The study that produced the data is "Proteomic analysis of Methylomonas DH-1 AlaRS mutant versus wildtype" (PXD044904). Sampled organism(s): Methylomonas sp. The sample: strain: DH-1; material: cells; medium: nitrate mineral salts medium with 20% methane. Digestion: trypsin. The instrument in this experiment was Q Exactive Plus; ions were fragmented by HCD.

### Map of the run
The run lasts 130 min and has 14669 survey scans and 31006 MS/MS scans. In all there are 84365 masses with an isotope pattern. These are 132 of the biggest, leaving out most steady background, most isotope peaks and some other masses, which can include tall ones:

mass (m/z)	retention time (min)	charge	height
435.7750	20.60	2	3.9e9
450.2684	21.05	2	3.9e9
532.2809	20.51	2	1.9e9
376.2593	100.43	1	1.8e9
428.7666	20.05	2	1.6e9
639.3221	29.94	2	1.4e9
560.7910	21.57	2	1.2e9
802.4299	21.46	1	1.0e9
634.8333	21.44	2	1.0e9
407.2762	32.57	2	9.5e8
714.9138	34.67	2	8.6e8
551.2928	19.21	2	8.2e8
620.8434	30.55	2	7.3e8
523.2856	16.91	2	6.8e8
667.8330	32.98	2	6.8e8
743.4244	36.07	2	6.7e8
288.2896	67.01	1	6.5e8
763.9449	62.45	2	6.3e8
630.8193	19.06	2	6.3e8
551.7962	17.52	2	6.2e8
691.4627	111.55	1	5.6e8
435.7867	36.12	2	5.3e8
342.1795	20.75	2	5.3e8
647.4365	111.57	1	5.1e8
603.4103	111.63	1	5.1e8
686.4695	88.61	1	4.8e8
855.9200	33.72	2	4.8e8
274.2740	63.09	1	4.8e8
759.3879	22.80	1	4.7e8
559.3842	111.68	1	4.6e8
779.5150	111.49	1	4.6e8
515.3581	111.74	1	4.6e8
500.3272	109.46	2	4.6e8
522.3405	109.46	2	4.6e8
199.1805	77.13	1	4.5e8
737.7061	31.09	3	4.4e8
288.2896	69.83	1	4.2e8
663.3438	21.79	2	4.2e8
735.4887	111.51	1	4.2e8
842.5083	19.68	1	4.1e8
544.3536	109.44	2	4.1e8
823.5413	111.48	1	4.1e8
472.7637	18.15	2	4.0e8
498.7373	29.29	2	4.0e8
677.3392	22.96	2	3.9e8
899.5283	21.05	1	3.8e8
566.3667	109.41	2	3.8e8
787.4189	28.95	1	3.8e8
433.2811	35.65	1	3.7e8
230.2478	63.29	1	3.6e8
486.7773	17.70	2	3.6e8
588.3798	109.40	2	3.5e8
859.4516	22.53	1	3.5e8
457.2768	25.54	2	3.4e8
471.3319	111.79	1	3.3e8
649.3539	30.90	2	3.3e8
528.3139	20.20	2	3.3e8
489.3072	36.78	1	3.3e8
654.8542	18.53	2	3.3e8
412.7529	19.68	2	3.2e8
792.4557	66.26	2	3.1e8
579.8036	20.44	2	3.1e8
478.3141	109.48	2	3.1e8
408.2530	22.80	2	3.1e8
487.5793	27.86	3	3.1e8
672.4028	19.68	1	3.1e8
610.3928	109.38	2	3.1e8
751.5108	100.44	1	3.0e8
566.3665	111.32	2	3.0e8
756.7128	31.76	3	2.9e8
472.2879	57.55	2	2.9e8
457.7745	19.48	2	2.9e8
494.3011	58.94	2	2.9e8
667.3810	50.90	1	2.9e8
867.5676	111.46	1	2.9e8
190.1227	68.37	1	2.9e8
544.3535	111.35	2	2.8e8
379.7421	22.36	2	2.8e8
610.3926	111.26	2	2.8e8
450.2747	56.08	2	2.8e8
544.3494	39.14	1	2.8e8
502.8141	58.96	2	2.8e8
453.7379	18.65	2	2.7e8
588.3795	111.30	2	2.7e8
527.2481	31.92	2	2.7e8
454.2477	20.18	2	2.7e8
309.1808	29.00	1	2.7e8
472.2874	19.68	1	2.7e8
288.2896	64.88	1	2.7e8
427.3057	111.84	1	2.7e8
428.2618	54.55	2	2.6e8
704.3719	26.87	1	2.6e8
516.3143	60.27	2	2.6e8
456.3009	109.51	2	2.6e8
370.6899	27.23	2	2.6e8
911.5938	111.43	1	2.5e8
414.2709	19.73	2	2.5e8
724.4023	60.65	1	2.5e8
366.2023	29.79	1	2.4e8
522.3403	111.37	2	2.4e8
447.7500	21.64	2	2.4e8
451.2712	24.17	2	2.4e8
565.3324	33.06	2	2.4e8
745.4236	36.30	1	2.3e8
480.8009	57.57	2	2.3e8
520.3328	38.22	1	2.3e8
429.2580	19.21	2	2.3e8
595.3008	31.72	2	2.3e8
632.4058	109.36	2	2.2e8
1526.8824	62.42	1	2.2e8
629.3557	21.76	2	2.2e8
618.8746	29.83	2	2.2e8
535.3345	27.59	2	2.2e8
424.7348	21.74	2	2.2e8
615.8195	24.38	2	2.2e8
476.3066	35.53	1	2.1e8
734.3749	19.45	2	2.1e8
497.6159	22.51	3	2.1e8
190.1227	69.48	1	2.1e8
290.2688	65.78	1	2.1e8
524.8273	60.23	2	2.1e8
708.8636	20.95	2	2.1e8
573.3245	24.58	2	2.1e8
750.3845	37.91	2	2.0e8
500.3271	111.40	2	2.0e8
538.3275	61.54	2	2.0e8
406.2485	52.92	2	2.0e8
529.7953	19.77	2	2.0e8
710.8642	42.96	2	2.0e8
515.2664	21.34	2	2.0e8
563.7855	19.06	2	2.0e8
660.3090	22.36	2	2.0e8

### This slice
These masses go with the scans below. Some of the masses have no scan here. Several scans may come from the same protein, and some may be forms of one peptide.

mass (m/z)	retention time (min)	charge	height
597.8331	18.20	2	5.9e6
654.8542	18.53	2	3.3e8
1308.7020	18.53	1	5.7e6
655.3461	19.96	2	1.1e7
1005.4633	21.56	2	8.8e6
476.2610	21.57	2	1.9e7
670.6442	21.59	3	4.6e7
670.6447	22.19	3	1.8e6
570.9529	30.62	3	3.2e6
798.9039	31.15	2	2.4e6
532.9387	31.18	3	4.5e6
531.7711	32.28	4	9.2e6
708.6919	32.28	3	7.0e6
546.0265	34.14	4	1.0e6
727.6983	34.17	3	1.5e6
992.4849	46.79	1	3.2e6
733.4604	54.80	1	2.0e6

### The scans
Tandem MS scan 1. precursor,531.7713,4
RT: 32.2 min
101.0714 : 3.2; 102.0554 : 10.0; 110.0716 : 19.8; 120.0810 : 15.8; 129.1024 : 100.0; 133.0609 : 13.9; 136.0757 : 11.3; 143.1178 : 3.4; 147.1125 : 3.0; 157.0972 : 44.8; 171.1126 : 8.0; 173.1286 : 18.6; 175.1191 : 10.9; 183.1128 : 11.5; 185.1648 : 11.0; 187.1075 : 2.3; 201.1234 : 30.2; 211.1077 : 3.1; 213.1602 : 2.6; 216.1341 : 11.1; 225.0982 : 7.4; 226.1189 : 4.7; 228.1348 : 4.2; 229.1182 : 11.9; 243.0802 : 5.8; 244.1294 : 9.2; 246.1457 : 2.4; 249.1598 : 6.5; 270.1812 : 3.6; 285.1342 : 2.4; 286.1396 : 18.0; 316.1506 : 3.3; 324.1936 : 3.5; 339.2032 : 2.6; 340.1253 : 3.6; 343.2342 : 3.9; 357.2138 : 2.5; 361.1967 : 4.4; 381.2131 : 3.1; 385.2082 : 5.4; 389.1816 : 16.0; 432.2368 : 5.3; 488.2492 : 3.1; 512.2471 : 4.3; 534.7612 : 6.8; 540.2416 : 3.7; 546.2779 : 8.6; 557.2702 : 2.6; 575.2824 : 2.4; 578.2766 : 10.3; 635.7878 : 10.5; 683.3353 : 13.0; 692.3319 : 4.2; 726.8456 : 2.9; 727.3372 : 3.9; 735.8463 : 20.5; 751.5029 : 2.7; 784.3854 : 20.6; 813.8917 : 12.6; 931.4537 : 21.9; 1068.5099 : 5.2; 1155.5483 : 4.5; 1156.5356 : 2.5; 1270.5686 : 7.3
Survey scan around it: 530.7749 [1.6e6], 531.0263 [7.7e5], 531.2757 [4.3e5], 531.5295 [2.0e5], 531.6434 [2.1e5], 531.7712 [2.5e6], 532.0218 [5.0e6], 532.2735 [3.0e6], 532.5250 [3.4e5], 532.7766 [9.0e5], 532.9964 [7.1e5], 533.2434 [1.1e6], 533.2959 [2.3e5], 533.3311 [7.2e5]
Ion assignments: 102.0554 [imm(E)], 110.0716 [imm(H)], 120.0810 [imm(F)], 129.1024 [a2], 143.1178 [internal IG-CO], 157.0972 [b2], 171.1126 [internal IG], 173.1286 [internal SI-CO], 175.1191 [y1], 183.1128 [internal SI-H2O], 185.1648 [internal VI-CO], 187.1075 [internal VS], 201.1234 [internal SI], 211.1077 [internal VE-H2O], 213.1602 [internal VI], 225.0982 [internal SH], 226.1189 [internal GVS-H2O], 229.1182 [internal VE], 244.1294 [internal GVS], 270.1812 [internal VIG], 285.1342 [internal HF], 286.1396 [b3], 316.1506 [internal SID], 340.1253 [internal DSH], 357.2138 [a4], 361.1967 [y2], 385.2082 [b4], 432.2368 [y3], 534.7612 [y8++], 546.2779 [y4], 578.2766 [y9++], 635.7878 [y10++], 683.3353 [y5], 692.3319 [y11++], 726.8456 [y12-H2O++], 727.3372 [y12-NH3++], 735.8463 [y12++], 784.3854 [y6], 813.8917 [y14++], 931.4537 [y7], 1068.5099 [y8], 1155.5483 [y9], 1270.5686 [y10]
Best match: GVEVIGVSIDSHFTHNAWR - 0.99

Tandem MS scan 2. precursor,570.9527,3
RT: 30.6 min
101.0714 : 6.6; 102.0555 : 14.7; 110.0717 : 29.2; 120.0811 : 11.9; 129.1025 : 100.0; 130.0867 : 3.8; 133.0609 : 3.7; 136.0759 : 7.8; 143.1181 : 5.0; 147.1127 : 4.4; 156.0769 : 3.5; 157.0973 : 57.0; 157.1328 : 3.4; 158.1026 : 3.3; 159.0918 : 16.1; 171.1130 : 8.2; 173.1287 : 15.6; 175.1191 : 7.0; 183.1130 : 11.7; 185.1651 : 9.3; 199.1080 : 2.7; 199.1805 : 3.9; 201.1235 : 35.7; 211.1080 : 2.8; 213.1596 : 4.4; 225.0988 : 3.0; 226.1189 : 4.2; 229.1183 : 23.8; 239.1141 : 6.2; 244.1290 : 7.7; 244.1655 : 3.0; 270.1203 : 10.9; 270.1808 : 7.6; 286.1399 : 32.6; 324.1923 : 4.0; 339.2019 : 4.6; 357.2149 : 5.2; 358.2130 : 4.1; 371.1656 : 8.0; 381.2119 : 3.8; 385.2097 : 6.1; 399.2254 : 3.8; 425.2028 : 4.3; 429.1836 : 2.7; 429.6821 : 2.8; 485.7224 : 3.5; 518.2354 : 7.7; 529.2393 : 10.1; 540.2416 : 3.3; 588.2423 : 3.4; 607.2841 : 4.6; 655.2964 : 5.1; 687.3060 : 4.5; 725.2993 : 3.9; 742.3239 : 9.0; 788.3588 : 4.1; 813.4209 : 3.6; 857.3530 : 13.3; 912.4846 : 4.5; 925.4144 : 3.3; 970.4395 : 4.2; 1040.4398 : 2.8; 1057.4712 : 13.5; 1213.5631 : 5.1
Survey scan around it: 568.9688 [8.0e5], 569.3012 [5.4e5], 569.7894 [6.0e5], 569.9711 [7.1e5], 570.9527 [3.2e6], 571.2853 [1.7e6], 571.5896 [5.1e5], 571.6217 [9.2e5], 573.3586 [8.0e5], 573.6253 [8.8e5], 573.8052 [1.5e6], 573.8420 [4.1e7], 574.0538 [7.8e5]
Relative to scan 1, this peptide measures about 413.22 Da lighter. The peaks in common include scan 1's b2, b3 and b4. Moved by the same mass: that scan's y4 to 133.0609 (y1 here), y5 to 270.1203 (y2 here), y6 to 371.1656 (y3 here), y7 to 518.2354 (y4 here), y8 to 655.2964 (y5 here).
Ion assignments: 102.0555 [imm(E)], 110.0717 [imm(H)], 120.0811 [imm(F)], 129.1025 [a2], 133.0609 [y1], 143.1181 [internal IG-CO], 157.0973 [b2], 158.1026 [b2 13C], 171.1130 [internal IG], 173.1287 [internal SI-CO], 183.1130 [internal SI-H2O], 185.1651 [internal VI-CO], 201.1235 [internal SI], 211.1080 [internal VE-H2O], 213.1596 [internal VI], 225.0988 [internal SH], 226.1189 [internal GVS-H2O], 229.1183 [internal VE], 239.1141 [internal TH], 244.1290 [internal GVS], 270.1203 [y2], 270.1808 [internal VIG], 286.1399 [b3], 357.2149 [a4], 371.1656 [y3], 385.2097 [b4], 399.2254 [internal EVIG], 429.1836 [y7++], 429.6821 [y7++ 13C], 485.7224 [y8++], 518.2354 [y4], 529.2393 [y9++], 607.2841 [y11++], 655.2964 [y5], 725.2993 [y6-NH3], 742.3239 [y6], 857.3530 [y7], 970.4395 [y8], 1040.4398 [y9-NH3], 1057.4712 [y9], 1213.5631 [y11]
Best match: GVEVIGVSIDSHFTHN - 0.99

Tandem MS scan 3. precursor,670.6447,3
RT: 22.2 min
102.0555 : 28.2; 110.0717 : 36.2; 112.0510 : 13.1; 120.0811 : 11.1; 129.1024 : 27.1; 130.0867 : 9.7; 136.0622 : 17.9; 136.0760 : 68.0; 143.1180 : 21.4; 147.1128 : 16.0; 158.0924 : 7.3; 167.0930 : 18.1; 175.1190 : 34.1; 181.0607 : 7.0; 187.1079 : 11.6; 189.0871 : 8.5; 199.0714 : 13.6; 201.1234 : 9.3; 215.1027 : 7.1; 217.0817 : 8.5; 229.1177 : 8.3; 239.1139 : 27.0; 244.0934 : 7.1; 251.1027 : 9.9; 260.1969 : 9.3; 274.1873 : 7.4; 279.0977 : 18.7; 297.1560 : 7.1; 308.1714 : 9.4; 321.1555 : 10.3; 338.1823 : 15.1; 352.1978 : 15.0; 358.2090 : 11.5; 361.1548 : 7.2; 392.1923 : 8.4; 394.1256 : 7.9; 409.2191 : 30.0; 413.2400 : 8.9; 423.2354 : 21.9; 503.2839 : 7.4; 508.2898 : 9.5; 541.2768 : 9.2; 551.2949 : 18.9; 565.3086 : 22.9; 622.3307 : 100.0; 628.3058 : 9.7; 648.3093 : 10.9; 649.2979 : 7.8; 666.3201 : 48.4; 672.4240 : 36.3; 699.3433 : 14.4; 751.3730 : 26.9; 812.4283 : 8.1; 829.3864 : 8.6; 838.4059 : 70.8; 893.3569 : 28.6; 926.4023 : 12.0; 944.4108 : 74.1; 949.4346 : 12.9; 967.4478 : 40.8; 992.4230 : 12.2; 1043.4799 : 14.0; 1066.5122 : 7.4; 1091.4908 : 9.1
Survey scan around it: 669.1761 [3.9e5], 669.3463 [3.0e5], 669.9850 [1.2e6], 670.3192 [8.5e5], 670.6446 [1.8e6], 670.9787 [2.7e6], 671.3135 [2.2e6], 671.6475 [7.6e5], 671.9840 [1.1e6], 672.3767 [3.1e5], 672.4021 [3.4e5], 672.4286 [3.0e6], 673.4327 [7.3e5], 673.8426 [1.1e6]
Ion assignments: 102.0555 [imm(E)], 110.0717 [imm(H)], 136.0760 [imm(Y)], 158.0924 [y1-NH3], 175.1190 [y1], 187.1079 [internal DV-CO], 189.0871 [internal ES-CO], 199.0714 [internal ES-H2O], 201.1234 [internal VE-CO], 215.1027 [internal DV], 217.0817 [internal ES], 229.1177 [internal VE], 239.1139 [b2], 244.0934 [internal QD], 251.1027 [internal DY-CO], 279.0977 [internal DY], 321.1555 [y2-NH3], 338.1823 [y2], 352.1978 [b3], 392.1923 [y3-NH3], 394.1256 [internal DYD], 409.2191 [y3], 423.2354 [b4], 508.2898 [y4], 551.2949 [b5], 565.3086 [y5], 622.3307 [y6], 648.3093 [b6-H2O], 649.2979 [b6-NH3], 666.3201 [b6], 751.3730 [y7], 829.3864 [b7], 838.4059 [y8], 926.4023 [b8-H2O], 944.4108 [b8], 949.4346 [y9-H2O], 967.4478 [y9], 1043.4799 [b9], 1066.5122 [y10]
Best match: HTIAQDYDVESEGGVAYR - 0.99

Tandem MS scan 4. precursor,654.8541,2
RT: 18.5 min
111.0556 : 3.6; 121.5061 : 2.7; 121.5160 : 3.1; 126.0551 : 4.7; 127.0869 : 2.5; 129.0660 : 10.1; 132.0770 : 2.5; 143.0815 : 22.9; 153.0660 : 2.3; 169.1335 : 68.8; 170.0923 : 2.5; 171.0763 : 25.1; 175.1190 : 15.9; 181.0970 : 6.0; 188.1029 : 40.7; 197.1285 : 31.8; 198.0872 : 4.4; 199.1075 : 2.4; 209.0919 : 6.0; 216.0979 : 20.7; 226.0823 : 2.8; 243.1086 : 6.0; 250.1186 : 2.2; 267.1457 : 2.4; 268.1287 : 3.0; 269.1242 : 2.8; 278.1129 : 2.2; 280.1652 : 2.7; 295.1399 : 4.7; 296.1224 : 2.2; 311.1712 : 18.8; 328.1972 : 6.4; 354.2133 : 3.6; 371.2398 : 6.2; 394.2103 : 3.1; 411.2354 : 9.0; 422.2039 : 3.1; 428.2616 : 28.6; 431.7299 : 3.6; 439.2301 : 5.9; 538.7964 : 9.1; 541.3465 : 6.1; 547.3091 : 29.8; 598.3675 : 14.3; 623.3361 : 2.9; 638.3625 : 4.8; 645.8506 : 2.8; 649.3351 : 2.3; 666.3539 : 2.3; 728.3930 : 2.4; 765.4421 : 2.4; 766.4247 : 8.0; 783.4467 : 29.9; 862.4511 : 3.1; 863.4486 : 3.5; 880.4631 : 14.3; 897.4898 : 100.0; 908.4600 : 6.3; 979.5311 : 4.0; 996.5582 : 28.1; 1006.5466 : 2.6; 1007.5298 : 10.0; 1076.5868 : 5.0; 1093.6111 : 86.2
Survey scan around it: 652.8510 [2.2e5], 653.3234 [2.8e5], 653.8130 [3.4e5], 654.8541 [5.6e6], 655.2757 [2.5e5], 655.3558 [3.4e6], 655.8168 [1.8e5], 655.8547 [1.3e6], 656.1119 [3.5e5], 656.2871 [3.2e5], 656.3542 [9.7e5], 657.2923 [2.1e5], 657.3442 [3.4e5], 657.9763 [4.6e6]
Ion assignments: 169.1335 [internal PV-CO], 175.1190 [y1], 181.0970 [internal TP-H2O], 188.1029 [a2], 197.1285 [internal PV], 198.0872 [b2-H2O], 199.1075 [internal TP], 216.0979 [b2], 243.1086 [internal NQ], 295.1399 [b3-H2O], 296.1224 [b3-NH3], 311.1712 [internal PVN], 328.1972 [y7++], 354.2133 [y3-NH3], 371.2398 [y3], 394.2103 [b4-H2O], 411.2354 [y4-NH3], 428.2616 [y4], 439.2301 [internal PVNQ], 538.7964 [y11-NH3++], 541.3465 [y5], 547.3091 [y11++], 598.3675 [y6], 638.3625 [y7-NH3], 645.8506 [precursor-H2O++], 766.4247 [y8-NH3], 783.4467 [y8], 880.4631 [y9-NH3], 897.4898 [y9], 979.5311 [y10-NH3], 996.5582 [y10], 1076.5868 [y11-NH3], 1093.6111 [y11]
Best match: NTPVNQGGIGPVR - 0.99

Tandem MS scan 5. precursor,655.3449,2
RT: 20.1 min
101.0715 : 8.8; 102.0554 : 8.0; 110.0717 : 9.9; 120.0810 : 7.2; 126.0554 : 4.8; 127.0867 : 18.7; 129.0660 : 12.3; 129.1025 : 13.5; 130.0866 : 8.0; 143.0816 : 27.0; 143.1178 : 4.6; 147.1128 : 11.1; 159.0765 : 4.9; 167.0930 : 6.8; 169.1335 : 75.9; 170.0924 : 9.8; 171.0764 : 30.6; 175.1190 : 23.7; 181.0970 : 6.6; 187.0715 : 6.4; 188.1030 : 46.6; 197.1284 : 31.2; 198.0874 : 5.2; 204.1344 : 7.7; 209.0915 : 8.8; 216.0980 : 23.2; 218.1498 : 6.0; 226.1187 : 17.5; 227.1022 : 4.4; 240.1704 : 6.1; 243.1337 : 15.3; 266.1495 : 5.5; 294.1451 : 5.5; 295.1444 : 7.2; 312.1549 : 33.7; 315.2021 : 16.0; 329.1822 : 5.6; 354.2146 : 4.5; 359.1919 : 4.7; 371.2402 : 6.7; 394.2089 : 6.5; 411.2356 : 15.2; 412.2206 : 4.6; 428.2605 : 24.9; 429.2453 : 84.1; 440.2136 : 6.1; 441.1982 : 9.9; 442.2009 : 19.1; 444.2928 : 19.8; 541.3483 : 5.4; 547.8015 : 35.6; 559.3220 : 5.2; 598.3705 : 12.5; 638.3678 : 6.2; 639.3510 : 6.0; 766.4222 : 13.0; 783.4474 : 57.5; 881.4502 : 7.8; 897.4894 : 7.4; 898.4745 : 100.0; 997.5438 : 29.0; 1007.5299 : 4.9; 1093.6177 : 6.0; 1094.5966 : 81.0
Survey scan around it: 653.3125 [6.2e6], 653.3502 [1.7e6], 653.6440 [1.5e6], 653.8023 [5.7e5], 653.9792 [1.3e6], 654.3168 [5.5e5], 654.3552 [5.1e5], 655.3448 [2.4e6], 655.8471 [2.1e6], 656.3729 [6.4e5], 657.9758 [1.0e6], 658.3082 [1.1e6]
Against scan 4, this peptide measures about 0.98 Da heavier. The peaks in common include scan 4's b2, y1, y3, y4, y5, y6 and y8. Shifted by that mass, divided by the ion's charge: scan 4's y9 to 898.4745, y10 to 997.5438, y11 to 1094.5966, y11++ to 547.8015.
Ion assignments: 101.0715 [imm(Q)], 169.1335 [internal PV-CO], 175.1190 [y1], 188.1030 [a2], 197.1284 [internal PV], 198.0874 [b2-H2O], 216.0980 [b2], 312.1549 [internal PVN(+0.98)], 354.2146 [y3-NH3], 371.2402 [y3], 394.2089 [b4-H2O], 411.2356 [y4-NH3], 412.2206 [b4], 428.2605 [y4], 440.2136 [internal PVN(+0.98)Q], 541.3483 [y5], 547.8015 [y11++], 598.3705 [y6], 638.3678 [y7-NH3], 766.4222 [y8-NH3], 783.4474 [y8], 881.4502 [y9-NH3], 898.4745 [y9], 997.5438 [y10], 1094.5966 [y11]
Best match: NTPVN(+0.98)QGGIGPVR - 0.99

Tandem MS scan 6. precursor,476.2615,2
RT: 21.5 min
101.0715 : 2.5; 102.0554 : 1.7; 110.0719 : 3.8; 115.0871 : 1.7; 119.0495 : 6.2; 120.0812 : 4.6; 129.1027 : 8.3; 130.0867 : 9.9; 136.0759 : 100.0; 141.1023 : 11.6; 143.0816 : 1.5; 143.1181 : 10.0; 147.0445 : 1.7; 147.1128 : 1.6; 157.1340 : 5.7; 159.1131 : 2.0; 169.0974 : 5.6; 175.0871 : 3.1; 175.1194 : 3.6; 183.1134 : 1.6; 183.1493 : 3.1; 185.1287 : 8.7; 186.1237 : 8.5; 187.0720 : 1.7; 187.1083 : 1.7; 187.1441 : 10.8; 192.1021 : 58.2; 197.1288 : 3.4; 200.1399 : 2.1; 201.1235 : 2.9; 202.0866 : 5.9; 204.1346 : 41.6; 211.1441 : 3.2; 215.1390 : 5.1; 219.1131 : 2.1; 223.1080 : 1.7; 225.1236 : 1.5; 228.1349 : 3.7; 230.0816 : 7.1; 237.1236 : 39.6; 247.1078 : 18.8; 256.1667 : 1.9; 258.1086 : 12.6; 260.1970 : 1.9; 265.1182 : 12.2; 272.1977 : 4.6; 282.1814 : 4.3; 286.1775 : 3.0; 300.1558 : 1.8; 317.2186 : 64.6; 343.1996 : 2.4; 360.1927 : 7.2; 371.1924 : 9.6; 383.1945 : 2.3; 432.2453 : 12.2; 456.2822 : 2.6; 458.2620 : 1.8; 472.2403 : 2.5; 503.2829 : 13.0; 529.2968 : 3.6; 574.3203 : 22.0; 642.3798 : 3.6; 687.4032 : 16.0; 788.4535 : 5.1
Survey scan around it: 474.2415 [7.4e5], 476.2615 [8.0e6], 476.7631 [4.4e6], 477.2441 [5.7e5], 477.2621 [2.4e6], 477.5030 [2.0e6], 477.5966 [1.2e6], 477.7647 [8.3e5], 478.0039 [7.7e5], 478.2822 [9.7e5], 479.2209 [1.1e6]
Ion assignments: 115.0871 [internal AA-CO], 136.0759 [imm(Y)], 143.0816 [internal AA], 157.1340 [internal LA-CO], 185.1287 [internal LA], 186.1237 [y1-H2O], 187.0720 [internal AD], 187.1083 [y1-NH3], 187.1441 [internal TL-CO], 197.1288 [internal TL-H2O], 204.1346 [y1], 215.1390 [internal TL], 237.1236 [a2], 247.1078 [b2-H2O], 256.1667 [internal LAA], 258.1086 [internal AAD], 265.1182 [b2], 286.1775 [internal TLA], 300.1558 [internal ADL], 317.2186 [y2], 360.1927 [b3-H2O], 371.1924 [internal LAAD], 432.2453 [y3], 503.2829 [y4], 574.3203 [y5], 687.4032 [y6], 788.4535 [y7]
Best match: YTLAADLK(+57.02) - 0.65; YTLAAD(+57.02)LK - 0.10; another sequence or form - 0.25

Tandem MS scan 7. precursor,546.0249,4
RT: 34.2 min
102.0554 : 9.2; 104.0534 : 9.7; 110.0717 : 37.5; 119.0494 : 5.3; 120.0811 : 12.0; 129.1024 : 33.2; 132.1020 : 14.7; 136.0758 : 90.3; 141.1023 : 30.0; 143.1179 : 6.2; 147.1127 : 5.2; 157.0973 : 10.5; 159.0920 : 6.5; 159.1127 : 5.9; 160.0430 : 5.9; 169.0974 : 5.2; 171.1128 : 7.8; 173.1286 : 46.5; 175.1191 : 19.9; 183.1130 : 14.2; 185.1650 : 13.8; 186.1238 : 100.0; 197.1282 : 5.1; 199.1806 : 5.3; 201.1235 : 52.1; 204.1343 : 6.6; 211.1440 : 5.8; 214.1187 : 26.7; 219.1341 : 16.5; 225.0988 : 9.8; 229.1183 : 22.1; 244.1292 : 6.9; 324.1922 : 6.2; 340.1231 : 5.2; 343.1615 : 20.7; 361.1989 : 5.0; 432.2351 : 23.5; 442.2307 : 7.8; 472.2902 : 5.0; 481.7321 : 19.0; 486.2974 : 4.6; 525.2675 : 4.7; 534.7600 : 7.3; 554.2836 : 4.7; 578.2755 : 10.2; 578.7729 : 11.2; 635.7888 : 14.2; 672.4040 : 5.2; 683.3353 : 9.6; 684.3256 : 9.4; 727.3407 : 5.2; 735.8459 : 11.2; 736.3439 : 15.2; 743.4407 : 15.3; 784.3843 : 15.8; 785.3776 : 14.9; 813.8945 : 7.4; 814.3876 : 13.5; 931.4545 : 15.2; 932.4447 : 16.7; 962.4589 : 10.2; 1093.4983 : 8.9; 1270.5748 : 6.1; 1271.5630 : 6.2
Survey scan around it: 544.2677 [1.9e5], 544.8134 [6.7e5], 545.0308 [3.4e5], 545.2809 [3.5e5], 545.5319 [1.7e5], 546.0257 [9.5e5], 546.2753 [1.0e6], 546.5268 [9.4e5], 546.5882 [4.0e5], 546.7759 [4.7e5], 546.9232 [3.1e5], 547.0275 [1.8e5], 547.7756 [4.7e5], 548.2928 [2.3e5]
Relative to scan 1, the neutral mass is about 57.01 Da heavier. The peaks in common include scan 1's y6, y7, y8++, y9++, y10, y10++, y12++ and y14++. Moved by the same mass: scan 1's b2 to 214.1187, b3 to 343.1615, b4 to 442.2307.
Ion assignments: 102.0554 [imm(E)], 110.0717 [imm(H)], 120.0811 [imm(F)], 159.0920 [imm(W)], 175.1191 [y1], 186.1238 [a2], 214.1187 [b2], 244.1292 [internal GVS], 340.1231 [internal DSH], 343.1615 [b3], 361.1989 [y2], 432.2351 [y3], 442.2307 [b4], 534.7600 [y8++], 578.2755 [y9++], 578.7729 [y9++ 13C], 635.7888 [y10++], 683.3353 [y5], 727.3407 [y12-NH3++], 735.8459 [y12++], 736.3439 [y12++ 13C], 784.3843 [y6], 785.3776 [y13++], 813.8945 [y14++], 931.4545 [y7], 1270.5748 [y10]
Best match: (+57.02)-GVEVIGVSIDSHFTHNAWR - 0.70; another sequence or form - 0.30

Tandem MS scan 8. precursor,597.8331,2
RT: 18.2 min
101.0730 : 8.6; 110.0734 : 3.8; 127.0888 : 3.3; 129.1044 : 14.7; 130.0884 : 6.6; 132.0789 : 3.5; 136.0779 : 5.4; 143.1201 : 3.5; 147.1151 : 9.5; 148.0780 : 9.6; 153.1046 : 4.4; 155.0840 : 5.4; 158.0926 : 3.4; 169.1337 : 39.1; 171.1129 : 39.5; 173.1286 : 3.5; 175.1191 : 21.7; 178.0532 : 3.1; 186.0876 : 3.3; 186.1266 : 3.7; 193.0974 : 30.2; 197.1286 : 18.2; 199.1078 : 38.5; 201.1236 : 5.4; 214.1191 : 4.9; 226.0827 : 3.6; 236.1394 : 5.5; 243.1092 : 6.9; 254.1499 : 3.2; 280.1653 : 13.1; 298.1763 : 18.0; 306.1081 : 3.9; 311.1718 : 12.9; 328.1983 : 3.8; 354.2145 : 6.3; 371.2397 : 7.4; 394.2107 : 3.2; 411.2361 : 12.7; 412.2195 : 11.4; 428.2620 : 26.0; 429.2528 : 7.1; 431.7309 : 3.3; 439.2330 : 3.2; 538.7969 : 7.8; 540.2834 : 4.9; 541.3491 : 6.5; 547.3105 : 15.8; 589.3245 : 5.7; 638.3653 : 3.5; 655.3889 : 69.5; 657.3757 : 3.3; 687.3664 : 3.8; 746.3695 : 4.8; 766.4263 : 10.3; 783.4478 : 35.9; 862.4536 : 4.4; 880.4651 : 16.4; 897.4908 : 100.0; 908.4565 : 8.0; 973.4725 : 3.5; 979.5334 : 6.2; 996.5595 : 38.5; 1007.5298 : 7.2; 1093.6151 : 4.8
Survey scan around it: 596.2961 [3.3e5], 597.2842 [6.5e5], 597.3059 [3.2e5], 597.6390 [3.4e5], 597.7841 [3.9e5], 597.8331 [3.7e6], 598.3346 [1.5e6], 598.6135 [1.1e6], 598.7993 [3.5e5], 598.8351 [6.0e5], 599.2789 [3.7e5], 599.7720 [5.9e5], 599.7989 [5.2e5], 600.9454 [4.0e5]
Compared with scan 4, the neutral mass is about 114.04 Da lighter. Recurring here: scan 4's y4, y5, y7++, y8, y9, y10, y11 and y11++.
Ion assignments: 158.0926 [y1-NH3], 169.1337 [internal PV-CO], 171.1129 [a2], 175.1191 [y1], 186.0876 [internal QG], 197.1286 [internal PV], 199.1078 [b2], 214.1191 [internal VN], 243.1092 [internal NQ], 254.1499 [internal GPV], 280.1653 [b3-H2O], 298.1763 [b3], 311.1718 [internal PVN], 328.1983 [y7++], 354.2145 [y3-NH3], 371.2397 [y3], 394.2107 [b4-H2O], 411.2361 [y4-NH3], 412.2195 [b4], 428.2620 [y4], 439.2330 [internal PVNQ], 538.7969 [y11-NH3++], 540.2834 [b5], 541.3491 [y5], 547.3105 [y11++], 589.3245 [precursor-NH3++], 638.3653 [y7-NH3], 655.3889 [y7], 766.4263 [y8-NH3], 783.4478 [y8], 880.4651 [y9-NH3], 897.4908 [y9], 979.5334 [y10-NH3], 996.5595 [y10], 1093.6151 [y11]
Best match: TPVNQGGIGPVR - 0.99

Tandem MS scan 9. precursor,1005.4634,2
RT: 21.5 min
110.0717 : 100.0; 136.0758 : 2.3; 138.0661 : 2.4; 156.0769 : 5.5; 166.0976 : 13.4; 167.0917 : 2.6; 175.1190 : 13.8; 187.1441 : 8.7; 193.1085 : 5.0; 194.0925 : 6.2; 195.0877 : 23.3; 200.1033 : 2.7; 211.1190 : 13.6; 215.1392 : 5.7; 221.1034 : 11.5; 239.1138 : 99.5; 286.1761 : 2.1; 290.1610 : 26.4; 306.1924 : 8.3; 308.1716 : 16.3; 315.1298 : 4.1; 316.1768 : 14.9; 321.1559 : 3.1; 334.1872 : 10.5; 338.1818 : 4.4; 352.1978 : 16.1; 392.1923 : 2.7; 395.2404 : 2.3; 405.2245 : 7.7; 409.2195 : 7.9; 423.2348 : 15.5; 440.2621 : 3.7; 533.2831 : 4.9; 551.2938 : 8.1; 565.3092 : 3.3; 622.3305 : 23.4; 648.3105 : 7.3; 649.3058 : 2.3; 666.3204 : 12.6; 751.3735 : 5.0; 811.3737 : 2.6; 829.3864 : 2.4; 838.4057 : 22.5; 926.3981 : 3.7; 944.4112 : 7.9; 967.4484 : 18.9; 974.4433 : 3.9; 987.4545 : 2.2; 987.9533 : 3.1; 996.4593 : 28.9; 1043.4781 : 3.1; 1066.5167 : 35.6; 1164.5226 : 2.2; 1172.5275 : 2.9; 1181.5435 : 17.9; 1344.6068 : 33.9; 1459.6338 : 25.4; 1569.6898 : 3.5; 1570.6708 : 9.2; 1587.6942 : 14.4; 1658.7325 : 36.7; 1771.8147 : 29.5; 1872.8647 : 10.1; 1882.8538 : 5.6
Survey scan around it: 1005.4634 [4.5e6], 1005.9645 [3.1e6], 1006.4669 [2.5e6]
The same neutral mass as scan 3, at another charge. The peaks in common include scan 3's y2, y3, y5, y6, y7, y8, y9 and y10.
Ion assignments: 110.0717 [imm(H)], 136.0758 [imm(Y)], 175.1190 [y1], 187.1441 [internal TI-CO], 200.1033 [internal AQ], 211.1190 [a2], 215.1392 [internal TI], 221.1034 [b2-H2O], 239.1138 [b2], 286.1761 [internal TIA], 315.1298 [internal AQD], 321.1559 [y2-NH3], 334.1872 [b3-H2O], 338.1818 [y2], 352.1978 [b3], 392.1923 [y3-NH3], 395.2404 [a4], 405.2245 [b4-H2O], 409.2195 [y3], 423.2348 [b4], 533.2831 [b5-H2O], 551.2938 [b5], 565.3092 [y5], 622.3305 [y6], 648.3105 [b6-H2O], 666.3204 [b6], 751.3735 [y7], 811.3737 [b7-H2O], 829.3864 [b7], 838.4057 [y8], 926.3981 [b8-H2O], 944.4112 [b8], 967.4484 [y9], 996.4593 [precursor-H2O++], 1043.4781 [b9], 1066.5167 [y10], 1164.5226 [y11-NH3], 1172.5275 [b10], 1181.5435 [y11], 1344.6068 [y12], 1459.6338 [y13], 1569.6898 [y14-H2O], 1570.6708 [y14-NH3], 1587.6942 [y14], 1658.7325 [y15], 1771.8147 [y16], 1872.8647 [y17]
Best match: HTIAQDYDVESEGGVAYR - 0.99

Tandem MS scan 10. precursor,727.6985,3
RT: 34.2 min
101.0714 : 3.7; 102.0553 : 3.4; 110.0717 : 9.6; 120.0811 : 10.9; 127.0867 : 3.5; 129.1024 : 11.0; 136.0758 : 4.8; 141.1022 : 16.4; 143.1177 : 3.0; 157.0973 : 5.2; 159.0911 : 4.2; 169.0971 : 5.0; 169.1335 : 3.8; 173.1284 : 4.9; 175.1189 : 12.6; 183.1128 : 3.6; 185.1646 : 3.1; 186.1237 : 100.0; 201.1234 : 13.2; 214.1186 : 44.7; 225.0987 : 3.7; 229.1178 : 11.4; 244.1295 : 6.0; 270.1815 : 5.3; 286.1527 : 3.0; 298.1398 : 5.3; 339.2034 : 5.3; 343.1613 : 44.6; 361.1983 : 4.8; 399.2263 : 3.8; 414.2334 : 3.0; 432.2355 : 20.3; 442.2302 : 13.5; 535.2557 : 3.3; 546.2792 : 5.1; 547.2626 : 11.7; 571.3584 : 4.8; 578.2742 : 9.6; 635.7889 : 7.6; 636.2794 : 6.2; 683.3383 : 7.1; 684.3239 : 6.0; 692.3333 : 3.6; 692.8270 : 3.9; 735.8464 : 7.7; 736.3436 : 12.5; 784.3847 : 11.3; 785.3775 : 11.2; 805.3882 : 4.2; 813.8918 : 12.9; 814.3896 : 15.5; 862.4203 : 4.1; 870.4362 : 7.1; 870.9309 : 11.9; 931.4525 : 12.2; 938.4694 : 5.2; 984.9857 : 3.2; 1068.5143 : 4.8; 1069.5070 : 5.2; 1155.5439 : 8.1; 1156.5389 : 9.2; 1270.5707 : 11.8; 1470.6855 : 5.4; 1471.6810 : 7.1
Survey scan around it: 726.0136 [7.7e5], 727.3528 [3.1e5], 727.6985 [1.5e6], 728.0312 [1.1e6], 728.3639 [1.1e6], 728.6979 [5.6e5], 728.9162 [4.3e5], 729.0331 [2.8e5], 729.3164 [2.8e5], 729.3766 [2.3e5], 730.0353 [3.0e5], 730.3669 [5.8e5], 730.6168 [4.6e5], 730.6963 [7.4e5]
Compared with scan 1, the neutral mass is about 57.02 Da heavier. The peaks in common include scan 1's y8, y9, y9++, y10, y10++, y11++, y12++ and y14++. Moved by the same mass: scan 1's b2 to 214.1186, b3 to 343.1613, b4 to 442.2302.
Ion assignments: 102.0553 [imm(E)], 110.0717 [imm(H)], 120.0811 [imm(F)], 129.1024 [internal GV-CO], 157.0973 [internal GV], 159.0911 [imm(W)], 173.1284 [internal SI-CO], 175.1189 [y1], 183.1128 [internal SI-H2O], 186.1237 [a2], 201.1234 [internal SI], 214.1186 [b2], 225.0987 [internal SH], 229.1178 [internal VE], 244.1295 [internal GVS], 270.1815 [internal VIG], 343.1613 [b3], 361.1983 [y2], 399.2263 [internal EVIG], 414.2334 [a4], 432.2355 [y3], 442.2302 [b4], 546.2792 [y4], 578.2742 [y9++], 635.7889 [y10++], 683.3383 [y5], 692.3333 [y11++], 735.8464 [y12++], 736.3436 [y12++ 13C], 784.3847 [y6], 785.3775 [y13++], 813.8918 [y14++], 814.3896 [y14++ 13C], 870.4362 [y15++], 870.9309 [y15++ 13C], 931.4525 [y7], 1068.5143 [y8], 1155.5439 [y9], 1156.5389 [y9 13C], 1270.5707 [y10], 1470.6855 [y12], 1471.6810 [y12 13C]
Best match: (+57.02)-GVEVIGVSIDSHFTHNAWR - 0.75; another sequence or form - 0.25

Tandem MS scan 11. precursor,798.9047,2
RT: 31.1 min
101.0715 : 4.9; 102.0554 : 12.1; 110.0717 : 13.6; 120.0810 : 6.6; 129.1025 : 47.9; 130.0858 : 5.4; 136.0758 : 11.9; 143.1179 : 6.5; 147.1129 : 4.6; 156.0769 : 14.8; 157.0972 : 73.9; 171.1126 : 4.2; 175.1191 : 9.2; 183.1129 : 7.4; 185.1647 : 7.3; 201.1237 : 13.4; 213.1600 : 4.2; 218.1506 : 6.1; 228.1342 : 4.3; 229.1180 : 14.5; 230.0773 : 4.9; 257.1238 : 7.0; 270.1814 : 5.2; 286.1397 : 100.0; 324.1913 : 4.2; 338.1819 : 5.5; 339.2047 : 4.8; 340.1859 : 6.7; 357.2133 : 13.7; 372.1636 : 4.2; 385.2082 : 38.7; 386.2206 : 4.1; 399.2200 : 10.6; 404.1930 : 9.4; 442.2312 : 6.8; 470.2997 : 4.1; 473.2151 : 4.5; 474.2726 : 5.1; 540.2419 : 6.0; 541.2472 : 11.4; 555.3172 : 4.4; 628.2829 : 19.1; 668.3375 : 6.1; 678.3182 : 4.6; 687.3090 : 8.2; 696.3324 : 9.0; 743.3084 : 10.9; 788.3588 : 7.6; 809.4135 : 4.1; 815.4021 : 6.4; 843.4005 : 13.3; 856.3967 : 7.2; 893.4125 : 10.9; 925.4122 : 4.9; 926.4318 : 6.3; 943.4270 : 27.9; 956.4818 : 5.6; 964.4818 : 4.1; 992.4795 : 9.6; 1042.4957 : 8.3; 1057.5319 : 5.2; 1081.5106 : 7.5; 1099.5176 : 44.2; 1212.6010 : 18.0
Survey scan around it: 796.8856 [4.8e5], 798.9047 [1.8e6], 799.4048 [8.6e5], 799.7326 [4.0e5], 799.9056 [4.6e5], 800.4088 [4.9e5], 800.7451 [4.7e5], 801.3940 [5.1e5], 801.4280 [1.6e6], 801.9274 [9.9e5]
Relative to scan 2, the neutral mass is about 114.04 Da lighter. Shared peaks include scan 2's b2, b3 and b4. Moved by the same mass: scan 2's y2 to 156.0769 (y1 here), y3 to 257.1238 (y2 here), y4 to 404.1930 (y3 here), y5 to 541.2472 (y4 here), y6 to 628.2829 (y5 here).
Ion assignments: 102.0554 [imm(E)], 110.0717 [imm(H)], 120.0810 [imm(F)], 129.1025 [a2], 143.1179 [internal IG-CO], 156.0769 [y1], 157.0972 [b2], 171.1126 [internal IG], 183.1129 [internal SI-H2O], 185.1647 [internal VI-CO], 201.1237 [internal SI], 213.1600 [internal VI], 229.1180 [internal VE], 257.1238 [y2], 270.1814 [internal VIG], 286.1397 [b3], 357.2133 [a4], 372.1636 [internal SHF], 385.2082 [b4], 404.1930 [y3], 473.2151 [internal SHFT], 541.2472 [y4], 555.3172 [b6], 628.2829 [y5], 743.3084 [y6], 856.3967 [y7], 925.4122 [y8-H2O], 943.4270 [y8], 1042.4957 [y9], 1081.5106 [y10-H2O], 1099.5176 [y10], 1212.6010 [y11]
Best match: GVEVIGVSIDSHFTH - 0.99

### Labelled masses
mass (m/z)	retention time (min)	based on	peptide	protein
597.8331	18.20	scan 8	TPVNQGGIGPVR	Thioredoxin peroxidase (A0A291IQ04)
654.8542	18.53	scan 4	NTPVNQGGIGPVR	Thioredoxin peroxidase (A0A291IQ04)
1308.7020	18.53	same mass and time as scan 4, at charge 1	NTPVNQGGIGPVR	Thioredoxin peroxidase (A0A291IQ04)
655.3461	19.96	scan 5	NTPVN(+0.98)QGGIGPVR	Thioredoxin peroxidase (A0A291IQ04)
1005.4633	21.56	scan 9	HTIAQDYDVESEGGVAYR	Thioredoxin peroxidase (A0A291IQ04)
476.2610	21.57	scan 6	YTLAADLK(+57.02) (uncertain)	Thioredoxin peroxidase (A0A291IQ04), if the peptide is right
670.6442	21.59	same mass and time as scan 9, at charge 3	HTIAQDYDVESEGGVAYR	Thioredoxin peroxidase (A0A291IQ04)
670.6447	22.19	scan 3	HTIAQDYDVESEGGVAYR	Thioredoxin peroxidase (A0A291IQ04)
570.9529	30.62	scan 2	GVEVIGVSIDSHFTHN	Thioredoxin peroxidase (A0A291IQ04)
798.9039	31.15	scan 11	GVEVIGVSIDSHFTH	Thioredoxin peroxidase (A0A291IQ04)
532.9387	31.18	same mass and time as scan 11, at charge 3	GVEVIGVSIDSHFTH	Thioredoxin peroxidase (A0A291IQ04)
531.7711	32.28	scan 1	GVEVIGVSIDSHFTHNAWR	Thioredoxin peroxidase (A0A291IQ04)
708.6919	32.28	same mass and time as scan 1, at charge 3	GVEVIGVSIDSHFTHNAWR	Thioredoxin peroxidase (A0A291IQ04)
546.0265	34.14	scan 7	(+57.02)-GVEVIGVSIDSHFTHNAWR (uncertain)	Thioredoxin peroxidase (A0A291IQ04), if the peptide is right
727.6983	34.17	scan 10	(+57.02)-GVEVIGVSIDSHFTHNAWR (uncertain)	Thioredoxin peroxidase (A0A291IQ04), if the peptide is right
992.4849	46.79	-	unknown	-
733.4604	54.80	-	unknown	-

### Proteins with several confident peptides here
- Scans 1, 2, 3, 4, 5, 8, 9 and 11: 6 peptides of Thioredoxin peroxidase (A1356_14635, A0A291IQ04, Methylomonas koyamae). These scans cover residues 69-100 and 109-126 of its 200 residues. Scans 6, 7 and 10 may belong here too.